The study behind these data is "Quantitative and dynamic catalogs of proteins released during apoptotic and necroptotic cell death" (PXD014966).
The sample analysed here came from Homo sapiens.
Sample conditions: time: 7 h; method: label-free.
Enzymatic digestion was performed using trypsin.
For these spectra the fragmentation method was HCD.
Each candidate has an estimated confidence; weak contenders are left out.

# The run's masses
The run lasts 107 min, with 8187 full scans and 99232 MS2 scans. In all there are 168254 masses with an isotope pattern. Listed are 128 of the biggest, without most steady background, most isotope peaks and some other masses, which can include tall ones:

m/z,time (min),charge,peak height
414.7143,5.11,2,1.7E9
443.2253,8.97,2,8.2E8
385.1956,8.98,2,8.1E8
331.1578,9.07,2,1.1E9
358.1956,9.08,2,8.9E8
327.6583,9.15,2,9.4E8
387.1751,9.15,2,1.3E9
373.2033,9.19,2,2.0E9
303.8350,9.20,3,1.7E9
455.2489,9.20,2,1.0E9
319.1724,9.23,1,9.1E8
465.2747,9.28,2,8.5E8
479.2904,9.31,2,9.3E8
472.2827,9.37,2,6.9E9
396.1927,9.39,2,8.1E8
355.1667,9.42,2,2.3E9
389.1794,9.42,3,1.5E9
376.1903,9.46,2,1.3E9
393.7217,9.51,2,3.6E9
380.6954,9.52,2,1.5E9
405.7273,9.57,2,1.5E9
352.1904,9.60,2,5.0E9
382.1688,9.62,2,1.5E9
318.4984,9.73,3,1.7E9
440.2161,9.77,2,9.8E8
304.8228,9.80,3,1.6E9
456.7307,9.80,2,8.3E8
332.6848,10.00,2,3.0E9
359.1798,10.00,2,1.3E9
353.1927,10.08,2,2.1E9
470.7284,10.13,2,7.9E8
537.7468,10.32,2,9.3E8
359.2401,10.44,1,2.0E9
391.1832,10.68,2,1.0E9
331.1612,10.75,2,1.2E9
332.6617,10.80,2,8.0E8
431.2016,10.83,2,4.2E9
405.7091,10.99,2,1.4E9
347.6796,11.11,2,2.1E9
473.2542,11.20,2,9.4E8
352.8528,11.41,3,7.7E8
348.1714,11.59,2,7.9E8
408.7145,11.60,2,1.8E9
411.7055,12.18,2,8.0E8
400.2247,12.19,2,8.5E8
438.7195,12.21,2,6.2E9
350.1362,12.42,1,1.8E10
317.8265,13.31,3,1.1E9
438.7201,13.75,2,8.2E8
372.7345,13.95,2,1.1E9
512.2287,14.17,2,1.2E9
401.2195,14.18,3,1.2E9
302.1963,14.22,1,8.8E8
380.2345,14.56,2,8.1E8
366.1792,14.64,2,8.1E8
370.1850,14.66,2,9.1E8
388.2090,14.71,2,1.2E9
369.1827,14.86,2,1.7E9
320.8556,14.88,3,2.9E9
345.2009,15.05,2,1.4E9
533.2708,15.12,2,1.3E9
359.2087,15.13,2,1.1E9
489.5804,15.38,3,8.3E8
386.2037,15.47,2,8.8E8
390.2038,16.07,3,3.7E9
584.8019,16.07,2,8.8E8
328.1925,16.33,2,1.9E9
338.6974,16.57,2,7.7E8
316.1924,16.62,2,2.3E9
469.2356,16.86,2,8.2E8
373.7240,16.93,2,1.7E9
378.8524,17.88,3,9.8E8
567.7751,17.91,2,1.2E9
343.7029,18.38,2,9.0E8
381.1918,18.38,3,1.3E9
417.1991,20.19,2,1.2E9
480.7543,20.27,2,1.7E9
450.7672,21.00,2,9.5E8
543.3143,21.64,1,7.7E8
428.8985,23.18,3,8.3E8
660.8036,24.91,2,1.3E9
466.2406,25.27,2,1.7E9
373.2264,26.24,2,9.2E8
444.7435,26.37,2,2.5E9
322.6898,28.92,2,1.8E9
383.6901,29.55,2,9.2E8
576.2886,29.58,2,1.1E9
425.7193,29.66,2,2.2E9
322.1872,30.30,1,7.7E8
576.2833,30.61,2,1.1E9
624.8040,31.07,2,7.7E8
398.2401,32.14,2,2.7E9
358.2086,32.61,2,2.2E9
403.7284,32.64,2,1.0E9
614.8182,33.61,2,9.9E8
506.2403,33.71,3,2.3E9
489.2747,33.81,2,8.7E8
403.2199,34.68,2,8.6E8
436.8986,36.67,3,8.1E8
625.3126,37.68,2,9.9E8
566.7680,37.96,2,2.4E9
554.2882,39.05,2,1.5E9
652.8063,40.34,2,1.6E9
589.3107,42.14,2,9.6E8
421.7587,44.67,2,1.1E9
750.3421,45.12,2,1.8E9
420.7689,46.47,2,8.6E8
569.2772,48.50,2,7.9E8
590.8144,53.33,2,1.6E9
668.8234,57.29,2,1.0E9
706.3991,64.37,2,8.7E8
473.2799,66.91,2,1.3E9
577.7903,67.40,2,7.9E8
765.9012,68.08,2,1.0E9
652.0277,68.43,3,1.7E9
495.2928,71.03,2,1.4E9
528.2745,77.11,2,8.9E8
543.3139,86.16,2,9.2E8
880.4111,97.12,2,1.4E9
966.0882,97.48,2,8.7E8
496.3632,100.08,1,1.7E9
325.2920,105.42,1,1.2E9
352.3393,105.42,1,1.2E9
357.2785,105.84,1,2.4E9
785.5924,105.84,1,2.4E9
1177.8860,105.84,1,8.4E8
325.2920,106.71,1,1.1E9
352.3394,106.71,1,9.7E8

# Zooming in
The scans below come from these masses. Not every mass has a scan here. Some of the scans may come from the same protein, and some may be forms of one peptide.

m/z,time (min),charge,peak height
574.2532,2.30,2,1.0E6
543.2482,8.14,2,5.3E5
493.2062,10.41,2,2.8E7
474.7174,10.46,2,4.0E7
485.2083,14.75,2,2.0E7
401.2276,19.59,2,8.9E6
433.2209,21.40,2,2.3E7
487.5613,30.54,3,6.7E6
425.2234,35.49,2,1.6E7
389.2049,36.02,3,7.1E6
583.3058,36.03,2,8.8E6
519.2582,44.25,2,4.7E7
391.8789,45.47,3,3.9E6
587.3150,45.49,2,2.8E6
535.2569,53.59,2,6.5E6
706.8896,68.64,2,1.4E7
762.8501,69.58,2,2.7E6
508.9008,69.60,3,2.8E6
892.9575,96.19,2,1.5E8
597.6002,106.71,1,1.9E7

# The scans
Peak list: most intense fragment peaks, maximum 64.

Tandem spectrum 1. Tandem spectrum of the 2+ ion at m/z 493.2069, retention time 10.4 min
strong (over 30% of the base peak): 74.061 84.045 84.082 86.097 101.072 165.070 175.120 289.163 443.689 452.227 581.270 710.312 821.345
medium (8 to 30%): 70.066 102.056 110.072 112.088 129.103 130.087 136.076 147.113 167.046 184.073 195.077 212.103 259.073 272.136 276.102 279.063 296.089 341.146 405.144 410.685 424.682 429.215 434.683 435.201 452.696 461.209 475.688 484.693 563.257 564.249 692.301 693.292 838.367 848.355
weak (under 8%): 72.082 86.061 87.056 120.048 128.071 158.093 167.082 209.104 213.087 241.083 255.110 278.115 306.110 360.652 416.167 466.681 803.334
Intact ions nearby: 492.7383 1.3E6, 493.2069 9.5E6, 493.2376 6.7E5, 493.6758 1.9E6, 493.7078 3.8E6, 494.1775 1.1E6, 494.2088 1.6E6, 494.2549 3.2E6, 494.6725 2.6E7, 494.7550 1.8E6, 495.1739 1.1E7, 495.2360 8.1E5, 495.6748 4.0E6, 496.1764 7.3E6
Peptide candidates:
1. M(ox)QEEYNR, 99%
Peaks accounted for: imm E-H2O (84.045); imm N (87.056); imm Q (101.072); imm E (102.056); imm R-NH3 (112.088); a1 (120.048); imm Y (136.076); y1-NH3 (158.093); y1 (175.120); b2-CH4SO (212.103); b2-NH3 (259.073); y2-NH3 (272.136); b2 (276.102); YN internal (278.115); y2 (289.163); b3-CH4SO (341.146); b3 (405.144); y6-H2O 2+ (410.685); y3-NH3 (435.201); y3 (452.227); parent-CH4SO 2+ (461.209); parent-NH3 2+ (484.693); y4-H2O (563.257); y4 (581.270); y5-H2O (692.301); y5-NH3 (693.292); y5 (710.312); y6-NH3 (821.345); y6 (838.367)

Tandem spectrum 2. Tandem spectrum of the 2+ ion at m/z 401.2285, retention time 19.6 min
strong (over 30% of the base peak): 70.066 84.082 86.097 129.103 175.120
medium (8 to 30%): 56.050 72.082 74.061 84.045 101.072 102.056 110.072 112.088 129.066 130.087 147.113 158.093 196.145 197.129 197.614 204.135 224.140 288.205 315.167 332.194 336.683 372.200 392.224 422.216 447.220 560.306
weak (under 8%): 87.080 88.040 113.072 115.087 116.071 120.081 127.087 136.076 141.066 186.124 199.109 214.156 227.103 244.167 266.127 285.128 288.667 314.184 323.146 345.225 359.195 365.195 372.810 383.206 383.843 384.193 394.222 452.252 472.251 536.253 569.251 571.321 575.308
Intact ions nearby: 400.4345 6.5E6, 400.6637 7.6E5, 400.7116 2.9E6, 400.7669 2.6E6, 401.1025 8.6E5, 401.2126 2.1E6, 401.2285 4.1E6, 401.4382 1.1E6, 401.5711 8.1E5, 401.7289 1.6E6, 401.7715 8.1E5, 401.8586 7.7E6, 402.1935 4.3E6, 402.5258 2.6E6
Peptide candidates:
1. QLIDQGK, 99%
Peaks accounted for: imm Q-NH3 (84.045); imm K-NH3 (84.082); imm L/I (86.097); imm D (88.040); a1 (101.072); y1-H2O (129.103); y1-NH3 (130.087); y1 (147.113); y2-H2O (186.124); y2 (204.135); a2 (214.156); b2-H2O (224.140); y3-H2O (314.184); y3-NH3 (315.167); y3 (332.194); parent-H2O 2+ (392.224); y4 (447.220); b4-H2O (452.252); y5 (560.306)

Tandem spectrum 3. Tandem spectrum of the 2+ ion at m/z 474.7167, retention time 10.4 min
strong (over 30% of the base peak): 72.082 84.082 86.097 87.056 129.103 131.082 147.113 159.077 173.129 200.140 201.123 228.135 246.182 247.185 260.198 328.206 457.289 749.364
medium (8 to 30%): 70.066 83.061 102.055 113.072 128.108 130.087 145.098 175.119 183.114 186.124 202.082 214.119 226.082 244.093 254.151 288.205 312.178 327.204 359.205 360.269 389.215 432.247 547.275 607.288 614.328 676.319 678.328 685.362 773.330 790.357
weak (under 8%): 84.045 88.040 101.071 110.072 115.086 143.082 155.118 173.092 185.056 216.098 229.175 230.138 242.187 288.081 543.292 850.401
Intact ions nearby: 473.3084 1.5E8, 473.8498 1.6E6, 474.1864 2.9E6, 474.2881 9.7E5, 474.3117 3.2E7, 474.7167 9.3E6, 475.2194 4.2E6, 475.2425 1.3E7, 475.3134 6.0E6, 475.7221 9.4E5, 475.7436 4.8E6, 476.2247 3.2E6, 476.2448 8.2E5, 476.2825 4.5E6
Peptide candidates:
1. ASNEDGDIK, 99%
Peaks accounted for: imm E-H2O (84.045); imm K-NH3 (84.082); imm L/I (86.097); imm N (87.056); imm D (88.040); imm E (102.055); y1-H2O (129.103); y1-NH3 (130.087); a2 (131.082); y1 (147.113); b2 (159.077); y2-H2O (242.187); y2 (260.198); DGD internal (288.081); y4 (432.247); y5 (547.275); y6 (676.319); y7-NH3 (773.330); y7 (790.357)
Likely co-fragmented peptide: VTAAAM(ox)AGNK, charge 2, m/z 475.24; its peaks: b2 (201.123); y4 (389.215); y6 (607.288); y7 (678.328); y8 (749.364)

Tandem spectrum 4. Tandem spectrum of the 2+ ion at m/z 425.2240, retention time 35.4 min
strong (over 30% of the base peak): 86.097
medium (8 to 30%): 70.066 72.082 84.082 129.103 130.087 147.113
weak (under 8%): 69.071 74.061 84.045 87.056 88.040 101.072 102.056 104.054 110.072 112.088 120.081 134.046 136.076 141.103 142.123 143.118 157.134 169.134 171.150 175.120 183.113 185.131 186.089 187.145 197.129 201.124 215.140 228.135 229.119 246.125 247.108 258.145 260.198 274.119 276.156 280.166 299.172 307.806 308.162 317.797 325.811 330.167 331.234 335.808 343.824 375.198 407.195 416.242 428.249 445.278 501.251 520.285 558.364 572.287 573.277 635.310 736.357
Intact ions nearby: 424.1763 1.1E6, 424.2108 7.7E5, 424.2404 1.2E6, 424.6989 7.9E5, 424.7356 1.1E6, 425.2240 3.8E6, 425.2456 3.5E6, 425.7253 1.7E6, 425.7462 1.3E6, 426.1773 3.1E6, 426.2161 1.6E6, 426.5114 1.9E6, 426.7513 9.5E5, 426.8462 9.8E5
Peptide candidates:
1. ITDLMEK, 99%
Peaks accounted for: imm T (74.061); imm E-H2O (84.045); imm K-NH3 (84.082); imm L/I (86.097); imm D (88.040); imm E (102.056); imm M (104.054); y1-H2O (129.103); y1-NH3 (130.087); y1 (147.113); a2 (187.145); b2-H2O (197.129); DL-CO internal (201.124); b2 (215.140); DL internal (229.119); y2-H2O (258.145); y2 (276.156); b3 (330.167); y3 (407.195); y4 (520.285); y5 (635.310); y6 (736.357)

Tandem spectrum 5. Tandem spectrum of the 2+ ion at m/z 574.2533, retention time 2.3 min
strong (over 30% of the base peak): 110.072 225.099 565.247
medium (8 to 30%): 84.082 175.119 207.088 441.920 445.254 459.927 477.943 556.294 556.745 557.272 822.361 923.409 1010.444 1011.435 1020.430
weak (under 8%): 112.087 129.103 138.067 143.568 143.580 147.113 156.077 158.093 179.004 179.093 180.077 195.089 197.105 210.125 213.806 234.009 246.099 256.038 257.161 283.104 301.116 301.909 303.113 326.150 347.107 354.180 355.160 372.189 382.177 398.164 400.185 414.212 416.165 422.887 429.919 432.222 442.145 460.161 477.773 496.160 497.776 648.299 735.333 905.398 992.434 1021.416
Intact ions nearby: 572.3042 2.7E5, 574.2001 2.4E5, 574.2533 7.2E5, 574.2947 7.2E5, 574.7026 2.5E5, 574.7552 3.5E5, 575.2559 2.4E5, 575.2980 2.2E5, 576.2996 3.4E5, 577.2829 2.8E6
Peptide candidates:
1. HSTSSSEQER, 99%
Peaks accounted for: imm H (110.072); imm R-NH3 (112.087); y1-NH3 (158.093); y1 (175.119); a2 (197.105); b2-H2O (207.088); b2 (225.099); b3 (326.150); y3-H2O (414.212); y3 (432.222); parent-H2O 2+ (565.247); y5 (648.299); y6 (735.333); y7 (822.361); y8-H2O (905.398); y8 (923.409); y9-H2O (992.434); y9 (1010.444)

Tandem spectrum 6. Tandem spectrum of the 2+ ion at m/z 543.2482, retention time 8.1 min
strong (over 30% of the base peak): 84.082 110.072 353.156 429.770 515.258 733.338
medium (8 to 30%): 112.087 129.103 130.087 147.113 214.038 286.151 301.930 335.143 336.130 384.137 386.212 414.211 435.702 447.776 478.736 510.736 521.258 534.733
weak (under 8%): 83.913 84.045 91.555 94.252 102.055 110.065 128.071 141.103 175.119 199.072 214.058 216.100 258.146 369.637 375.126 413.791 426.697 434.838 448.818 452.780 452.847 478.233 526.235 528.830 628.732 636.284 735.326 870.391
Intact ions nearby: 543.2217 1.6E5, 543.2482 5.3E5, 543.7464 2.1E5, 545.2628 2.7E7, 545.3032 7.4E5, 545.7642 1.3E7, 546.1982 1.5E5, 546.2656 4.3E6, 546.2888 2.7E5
Peptide candidates:
1. TNHPDSASEK, 99%
Peaks accounted for: imm E-H2O (84.045); imm K-NH3 (84.082); imm E (102.055); imm H (110.072); y1-H2O (129.103); y1-NH3 (130.087); y1 (147.113); b2-NH3 (199.072); b2 (216.100); y2-H2O (258.146); b3-H2O (335.143); b3-NH3 (336.130); b3 (353.156); y8-H2O 2+ (426.697); y8 2+ (435.702); y5 (521.258); parent-NH3 2+ (534.733); y6 (636.284); y7 (733.338); y8 (870.391)

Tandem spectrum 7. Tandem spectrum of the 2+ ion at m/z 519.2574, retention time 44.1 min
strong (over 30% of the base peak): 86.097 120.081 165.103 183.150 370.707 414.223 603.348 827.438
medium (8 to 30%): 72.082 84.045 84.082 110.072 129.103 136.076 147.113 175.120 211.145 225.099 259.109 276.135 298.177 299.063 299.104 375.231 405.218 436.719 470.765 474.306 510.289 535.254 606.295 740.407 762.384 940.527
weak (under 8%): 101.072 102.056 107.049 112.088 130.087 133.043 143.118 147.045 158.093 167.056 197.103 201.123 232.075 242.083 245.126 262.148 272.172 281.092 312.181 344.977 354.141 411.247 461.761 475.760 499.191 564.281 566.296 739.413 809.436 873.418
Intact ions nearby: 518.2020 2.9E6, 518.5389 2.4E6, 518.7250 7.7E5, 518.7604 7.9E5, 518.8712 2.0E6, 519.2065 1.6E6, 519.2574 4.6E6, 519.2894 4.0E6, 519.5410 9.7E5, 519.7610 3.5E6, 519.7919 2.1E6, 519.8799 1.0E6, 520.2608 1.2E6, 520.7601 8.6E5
Peptide candidates:
1. FQGVAC(cam)LDK, 99%
Peaks accounted for: imm V (72.082); imm Q-NH3 (84.045); imm K-NH3 (84.082); imm L/I (86.097); imm Q (101.072); imm F (120.081); y1-H2O (129.103); y1-NH3 (130.087); imm C(cam) (133.043); y1 (147.113); b2-NH3 (259.109); b2 (276.135); y3 (375.231); y8-H2O 2+ (436.719); y4 (535.254); y5 (606.295); y7 (762.384); y8-NH3 (873.418)

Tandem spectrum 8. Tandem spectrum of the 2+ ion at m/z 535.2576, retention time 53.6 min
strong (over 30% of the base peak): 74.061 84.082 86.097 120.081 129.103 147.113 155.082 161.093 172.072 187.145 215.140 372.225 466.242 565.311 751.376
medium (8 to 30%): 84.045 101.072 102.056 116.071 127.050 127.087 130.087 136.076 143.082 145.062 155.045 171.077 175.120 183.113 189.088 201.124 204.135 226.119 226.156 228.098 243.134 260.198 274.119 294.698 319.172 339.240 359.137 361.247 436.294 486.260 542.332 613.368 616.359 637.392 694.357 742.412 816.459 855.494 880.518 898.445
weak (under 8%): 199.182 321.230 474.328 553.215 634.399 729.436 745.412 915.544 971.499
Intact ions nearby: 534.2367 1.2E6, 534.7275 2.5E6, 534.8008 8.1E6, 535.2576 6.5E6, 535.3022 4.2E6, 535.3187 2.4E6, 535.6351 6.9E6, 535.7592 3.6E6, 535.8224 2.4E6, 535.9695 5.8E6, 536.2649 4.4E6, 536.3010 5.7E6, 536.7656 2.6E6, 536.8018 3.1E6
Peptide candidates:
1. GNFGEVFSGR, 99%
Peaks accounted for: imm E-H2O (84.045); imm E (102.056); imm F (120.081); b2-NH3 (155.045); b2 (172.072); y1 (175.120); y3 (319.172); b4-NH3 (359.137); y4 (466.242); y5 (565.311); y6 (694.357); y7 (751.376); y8 (898.445)
Likely co-fragmented peptide: TSGSVYITLK, charge 2, m/z 534.80; its peaks: y1 (147.113); b2 (189.088); y2 (260.198); y3 (361.247); y4 (474.328); y5 (637.392); y8 (880.518)

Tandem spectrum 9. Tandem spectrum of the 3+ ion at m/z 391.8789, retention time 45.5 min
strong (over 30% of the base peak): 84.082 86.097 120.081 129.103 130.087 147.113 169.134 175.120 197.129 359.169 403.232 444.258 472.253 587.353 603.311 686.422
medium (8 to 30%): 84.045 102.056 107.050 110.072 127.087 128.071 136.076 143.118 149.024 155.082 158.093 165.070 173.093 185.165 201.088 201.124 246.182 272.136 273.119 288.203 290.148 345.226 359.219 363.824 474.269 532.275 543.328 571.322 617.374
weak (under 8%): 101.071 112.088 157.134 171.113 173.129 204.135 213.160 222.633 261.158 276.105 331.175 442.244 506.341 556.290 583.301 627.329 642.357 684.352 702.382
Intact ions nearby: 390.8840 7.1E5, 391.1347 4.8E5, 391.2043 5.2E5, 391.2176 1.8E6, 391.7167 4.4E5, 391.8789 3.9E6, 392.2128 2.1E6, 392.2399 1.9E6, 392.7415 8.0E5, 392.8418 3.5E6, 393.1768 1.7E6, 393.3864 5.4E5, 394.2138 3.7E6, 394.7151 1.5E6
Peptide candidates:
1. RDSIVAELDR, 99%
Peaks accounted for: imm E-H2O (84.045); imm L/I (86.097); imm E (102.056); imm R-NH3 (112.088); y1-NH3 (158.093); y1 (175.120); b2 (272.136); y2-NH3 (273.119); y2 (290.148); a3 (331.175); b3 (359.169); y3 (403.232); a4 (444.258); b4 (472.253); y4 (532.275); a5 (543.328); b5 (571.322); y5 (603.311); b6 (642.357); y6 (702.382)

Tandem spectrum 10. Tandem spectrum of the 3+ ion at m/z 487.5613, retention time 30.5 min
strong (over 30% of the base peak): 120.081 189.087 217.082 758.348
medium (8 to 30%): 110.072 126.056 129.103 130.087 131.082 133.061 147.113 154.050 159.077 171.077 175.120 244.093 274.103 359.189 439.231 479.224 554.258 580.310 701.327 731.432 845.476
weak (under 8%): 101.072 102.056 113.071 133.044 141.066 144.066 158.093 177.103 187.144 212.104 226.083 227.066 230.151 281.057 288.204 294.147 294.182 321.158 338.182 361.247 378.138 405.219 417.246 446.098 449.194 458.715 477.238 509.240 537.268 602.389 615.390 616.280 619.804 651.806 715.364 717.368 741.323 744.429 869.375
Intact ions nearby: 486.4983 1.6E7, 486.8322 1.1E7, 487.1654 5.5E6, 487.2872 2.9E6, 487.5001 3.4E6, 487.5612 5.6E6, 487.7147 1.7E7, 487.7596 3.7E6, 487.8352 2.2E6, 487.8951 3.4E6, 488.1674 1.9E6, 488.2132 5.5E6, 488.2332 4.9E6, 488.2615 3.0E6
Peptide candidates:
1. GTADVTHDLQEM(ox)K, 90%
Peaks accounted for: imm Q (101.072); imm E (102.056); imm H (110.072); y1-H2O (129.103); y1-NH3 (130.087); a2 (131.082); b2-H2O (141.066); y1 (147.113); b2 (159.077); b3-H2O (212.104); y2-CH4SO (230.151); y2 (294.147); y7 2+ (458.715); y8-CH4SO 2+ (477.238); y8 2+ (509.240); y10 2+ (616.280); y11-CH4SO 2+ (619.804); y11 2+ (651.806); y6-CH4SO (715.364)
Likely co-fragmented peptide: SEGFDTYR, charge 2, m/z 487.71; its peaks: y1 (175.120); b2 (217.082); b3 (274.103); y2 (338.182); y3 (439.231); y4 (554.258); y5 (701.327); y6 (758.348)

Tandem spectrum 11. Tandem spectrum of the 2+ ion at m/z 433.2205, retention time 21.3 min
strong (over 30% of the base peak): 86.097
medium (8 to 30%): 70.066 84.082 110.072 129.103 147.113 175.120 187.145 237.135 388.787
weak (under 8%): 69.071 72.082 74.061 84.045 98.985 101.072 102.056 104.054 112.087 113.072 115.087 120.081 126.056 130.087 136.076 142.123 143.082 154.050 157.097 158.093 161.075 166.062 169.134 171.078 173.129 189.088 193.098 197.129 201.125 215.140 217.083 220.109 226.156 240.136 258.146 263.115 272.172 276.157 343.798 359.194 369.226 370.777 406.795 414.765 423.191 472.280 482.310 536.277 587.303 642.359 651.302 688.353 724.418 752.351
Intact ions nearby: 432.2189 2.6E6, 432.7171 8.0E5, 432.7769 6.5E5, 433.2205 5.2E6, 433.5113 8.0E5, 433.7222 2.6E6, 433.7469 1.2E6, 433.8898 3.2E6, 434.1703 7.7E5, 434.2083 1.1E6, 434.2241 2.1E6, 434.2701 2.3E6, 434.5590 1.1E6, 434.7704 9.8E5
Against scan 4, this peptide measures about 15.99 Da heavier. Shared peaks include that scan's b2, y1 and y2. Moved by the same mass: that scan's y3 to 423.191, y4 to 536.277, y5 to 651.302, y6 to 752.351.
Peptide candidates:
1. ITDLM(ox)EK, 99%
Peaks accounted for: imm T (74.061); imm E-H2O (84.045); imm K-NH3 (84.082); imm L/I (86.097); imm E (102.056); imm M (104.054); y1-H2O (129.103); y1-NH3 (130.087); y1 (147.113); a2 (187.145); b2-H2O (197.129); b2 (215.140); y2-H2O (258.146); y2 (276.157); y3-CH4SO (359.194); y3 (423.191); y4-CH4SO (472.280); y4 (536.277); y5-CH4SO (587.303); y5 (651.302); y6-CH4SO (688.353); y6 (752.351)

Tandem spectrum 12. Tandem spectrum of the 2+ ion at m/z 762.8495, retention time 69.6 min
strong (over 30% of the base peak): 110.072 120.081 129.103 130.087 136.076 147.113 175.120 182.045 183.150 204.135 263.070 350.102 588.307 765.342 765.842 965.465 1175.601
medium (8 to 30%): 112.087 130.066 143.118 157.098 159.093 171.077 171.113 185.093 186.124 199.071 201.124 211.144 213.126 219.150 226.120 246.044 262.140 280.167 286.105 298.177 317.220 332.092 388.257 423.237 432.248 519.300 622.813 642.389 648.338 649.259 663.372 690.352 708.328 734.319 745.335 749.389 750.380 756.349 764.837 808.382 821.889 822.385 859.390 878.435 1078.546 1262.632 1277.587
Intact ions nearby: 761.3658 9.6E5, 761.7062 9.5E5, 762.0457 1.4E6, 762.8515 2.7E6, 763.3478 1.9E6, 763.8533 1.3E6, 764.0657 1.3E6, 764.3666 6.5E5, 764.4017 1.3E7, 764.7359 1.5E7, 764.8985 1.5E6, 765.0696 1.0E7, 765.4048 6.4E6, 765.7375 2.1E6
Peptide candidates:
1. DM(ox)SPLSETEMALGK, 99%
Peaks accounted for: y1-H2O (129.103); y1-NH3 (130.087); y1 (147.113); y2-H2O (186.124); b2-CH4SO (199.071); y2 (204.135); b2 (263.070); SPL-H2O internal (280.167); b3-CH4SO (286.105); SPL internal (298.177); y3 (317.220); b3-H2O (332.092); b3 (350.102); y4 (388.257); y5 (519.300); y11 2+ (588.307); y12-H2O 2+ (622.813); y6 (648.338); y7 (749.389); y8 (878.435); y9 (965.465); y10 (1078.546); y11 (1175.601); y12 (1262.632)

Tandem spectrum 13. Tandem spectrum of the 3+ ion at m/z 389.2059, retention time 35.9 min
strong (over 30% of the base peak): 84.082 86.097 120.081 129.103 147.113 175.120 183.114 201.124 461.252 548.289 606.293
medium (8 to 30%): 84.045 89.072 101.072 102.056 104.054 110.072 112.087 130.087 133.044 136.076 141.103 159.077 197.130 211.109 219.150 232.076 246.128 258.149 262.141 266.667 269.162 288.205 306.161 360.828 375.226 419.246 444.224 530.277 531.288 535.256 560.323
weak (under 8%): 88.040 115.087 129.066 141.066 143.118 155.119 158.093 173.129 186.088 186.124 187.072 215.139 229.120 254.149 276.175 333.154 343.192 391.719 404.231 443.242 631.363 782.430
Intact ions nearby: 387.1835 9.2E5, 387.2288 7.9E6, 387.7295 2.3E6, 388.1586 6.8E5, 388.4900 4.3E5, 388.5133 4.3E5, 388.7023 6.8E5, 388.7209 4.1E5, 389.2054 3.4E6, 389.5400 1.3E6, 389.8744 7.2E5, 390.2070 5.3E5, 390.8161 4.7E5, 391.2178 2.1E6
Against scan 7, the neutral mass is about 128.10 Da heavier. Recurring here: scan 7's y1, y3, y4 and y5. Moved by the same mass: scan 7's b2 to 404.231 (b3 here).
Peptide candidates:
1. KFQGVAC(cam)LDK, 99%
Peaks accounted for: imm Q-NH3 (84.045); imm K-NH3 (84.082); imm L/I (86.097); imm D (88.040); imm Q (101.072); imm F (120.081); y1-H2O (129.103); y1-NH3 (130.087); imm C(cam) (133.044); y1 (147.113); y2 (262.141); b2 (276.175); FQG internal (333.154); y3 (375.226); b3 (404.231); b4-H2O (443.242); b4-NH3 (444.224); b4 (461.252); y4 (535.256); b5 (560.323); y5 (606.293); b6 (631.363)

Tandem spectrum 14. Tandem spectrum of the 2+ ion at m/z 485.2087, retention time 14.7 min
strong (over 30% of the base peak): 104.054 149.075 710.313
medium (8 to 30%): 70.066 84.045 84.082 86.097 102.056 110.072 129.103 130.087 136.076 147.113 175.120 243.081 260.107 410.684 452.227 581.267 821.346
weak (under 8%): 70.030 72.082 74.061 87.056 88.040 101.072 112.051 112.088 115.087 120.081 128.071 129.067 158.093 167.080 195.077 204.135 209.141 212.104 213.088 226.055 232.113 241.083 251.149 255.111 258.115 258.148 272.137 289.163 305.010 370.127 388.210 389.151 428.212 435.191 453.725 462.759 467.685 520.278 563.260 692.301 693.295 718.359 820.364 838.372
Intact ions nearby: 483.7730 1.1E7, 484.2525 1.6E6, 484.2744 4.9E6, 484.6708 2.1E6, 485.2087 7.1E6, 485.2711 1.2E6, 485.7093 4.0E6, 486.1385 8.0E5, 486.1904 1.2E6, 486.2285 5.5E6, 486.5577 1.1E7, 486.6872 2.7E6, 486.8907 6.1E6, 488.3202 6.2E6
Against scan 1, this peptide measures about 16.00 Da lighter. Recurring here: scan 1's y1, y2, y3, y4, y5 and y6. Shifted by that mass: scan 1's b2 to 260.107, b3 to 389.151.
Peptide candidates:
1. MQEEYNR, 99%
Peaks accounted for: imm E-H2O (84.045); imm N (87.056); imm Q (101.072); imm E (102.056); imm M (104.054); imm R-NH3 (112.088); imm Y (136.076); y1-NH3 (158.093); y1 (175.120); a2 (232.113); b2-NH3 (243.081); b2 (260.107); y2-NH3 (272.137); y2 (289.163); b3 (389.151); y6-H2O 2+ (410.684); y3 (452.227); y4-H2O (563.260); y4 (581.267); y5-H2O (692.301); y5 (710.313); y6-H2O (820.364); y6-NH3 (821.346); y6 (838.372)

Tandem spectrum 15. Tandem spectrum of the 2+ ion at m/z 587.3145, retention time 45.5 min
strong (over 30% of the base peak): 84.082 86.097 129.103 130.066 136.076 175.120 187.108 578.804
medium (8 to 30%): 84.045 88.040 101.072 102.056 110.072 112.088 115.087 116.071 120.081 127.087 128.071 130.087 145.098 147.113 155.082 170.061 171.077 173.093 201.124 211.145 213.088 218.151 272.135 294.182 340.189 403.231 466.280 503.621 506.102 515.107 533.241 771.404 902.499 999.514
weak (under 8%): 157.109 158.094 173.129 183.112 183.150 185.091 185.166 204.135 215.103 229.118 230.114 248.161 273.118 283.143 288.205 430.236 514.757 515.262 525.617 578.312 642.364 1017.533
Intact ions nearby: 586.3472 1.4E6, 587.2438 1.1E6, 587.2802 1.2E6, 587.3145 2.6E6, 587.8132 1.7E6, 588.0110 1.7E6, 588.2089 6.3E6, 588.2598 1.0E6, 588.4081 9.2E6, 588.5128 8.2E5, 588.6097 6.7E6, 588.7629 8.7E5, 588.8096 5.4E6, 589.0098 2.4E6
The same neutral mass as scan 9, at another charge and at about the same time. Recurring here: scan 9's b2, b6, y1 and y3.
Peptide candidates:
1. RDSIVAELDR, 99%
Peaks accounted for: imm E-H2O (84.045); imm L/I (86.097); imm D (88.040); imm E (102.056); imm R-NH3 (112.088); y1-H2O (157.109); y1-NH3 (158.094); y1 (175.120); b2 (272.135); y2-NH3 (273.118); y3 (403.231); parent-H2O 2+ (578.312); parent-NH3 2+ (578.804); b6 (642.364); b7 (771.404); y8 (902.499); b9 (999.514); y9 (1017.533)

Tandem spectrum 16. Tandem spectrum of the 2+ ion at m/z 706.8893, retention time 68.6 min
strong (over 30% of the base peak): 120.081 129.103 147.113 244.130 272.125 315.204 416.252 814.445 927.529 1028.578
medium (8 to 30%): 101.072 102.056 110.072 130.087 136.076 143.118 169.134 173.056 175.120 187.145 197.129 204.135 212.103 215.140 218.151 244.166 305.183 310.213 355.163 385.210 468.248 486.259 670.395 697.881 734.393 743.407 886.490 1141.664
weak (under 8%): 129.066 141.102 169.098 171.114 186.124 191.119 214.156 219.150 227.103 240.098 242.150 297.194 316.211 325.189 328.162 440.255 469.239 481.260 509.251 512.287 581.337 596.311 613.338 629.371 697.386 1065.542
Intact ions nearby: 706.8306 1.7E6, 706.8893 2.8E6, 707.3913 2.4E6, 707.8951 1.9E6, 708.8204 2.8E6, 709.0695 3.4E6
Peptide candidates:
1. DGVLTLANNVTPAK, 99%
Peaks accounted for: y1-H2O (129.103); y1-NH3 (130.087); PA-CO internal (141.102); y1 (147.113); PA internal (169.098); b2 (173.056); LT-CO internal (187.145); LT-H2O internal (197.129); LT internal (215.140); y2 (218.151); a3 (244.130); b3 (272.125); y3-H2O (297.194); y3 (315.204); NNV internal (328.162); b4 (385.210); y4 (416.252); b5-H2O (468.248); b5 (486.259); b6-H2O (581.337); y7 (743.407); y8 (814.445); y9 (927.529); y10 (1028.578); y11 (1141.664)

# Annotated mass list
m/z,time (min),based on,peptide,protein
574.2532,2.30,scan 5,HSTSSSEQER,FES
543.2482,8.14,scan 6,TNHPDSASEK,SKA2
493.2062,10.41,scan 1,M(ox)QEEYNR,MNDA
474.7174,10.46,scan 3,ASNEDGDIK,UBA2
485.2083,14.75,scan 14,MQEEYNR,MNDA
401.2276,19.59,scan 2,QLIDQGK,PGM2
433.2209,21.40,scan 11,ITDLM(ox)EK,MNDA
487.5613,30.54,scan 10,GTADVTHDLQEM(ox)K,SLC2A1
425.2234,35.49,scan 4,ITDLMEK,MNDA
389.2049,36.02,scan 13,KFQGVAC(cam)LDK,MNDA
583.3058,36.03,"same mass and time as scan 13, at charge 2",KFQGVAC(cam)LDK,MNDA
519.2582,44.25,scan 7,FQGVAC(cam)LDK,MNDA
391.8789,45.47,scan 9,RDSIVAELDR,COPE
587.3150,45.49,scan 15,RDSIVAELDR,COPE
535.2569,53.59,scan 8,GNFGEVFSGR,FES
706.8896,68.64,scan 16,DGVLTLANNVTPAK,MAP4
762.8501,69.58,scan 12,DM(ox)SPLSETEMALGK,MAP4
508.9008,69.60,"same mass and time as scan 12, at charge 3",DM(ox)SPLSETEMALGK,MAP4
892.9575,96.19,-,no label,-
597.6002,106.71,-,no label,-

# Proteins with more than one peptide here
- Scans 1, 4, 7, 11, 13 and 14: 4 peptides of Myeloid cell nuclear differentiation antigen (MNDA, P41218). These scans cover residues 39-45 and 48-64 of its 407 residues.
- Scans 5 and 8: 2 peptides of Tyrosine-protein kinase Fes/Fps (FES, P07332). These scans cover residues 407-416 and 570-579 of its 822 residues.
- Scans 12 and 16: 2 peptides of Microtubule-associated protein 4 (MAP4, P27816). These scans cover residues 505-518 and 561-574 of its 1152 residues.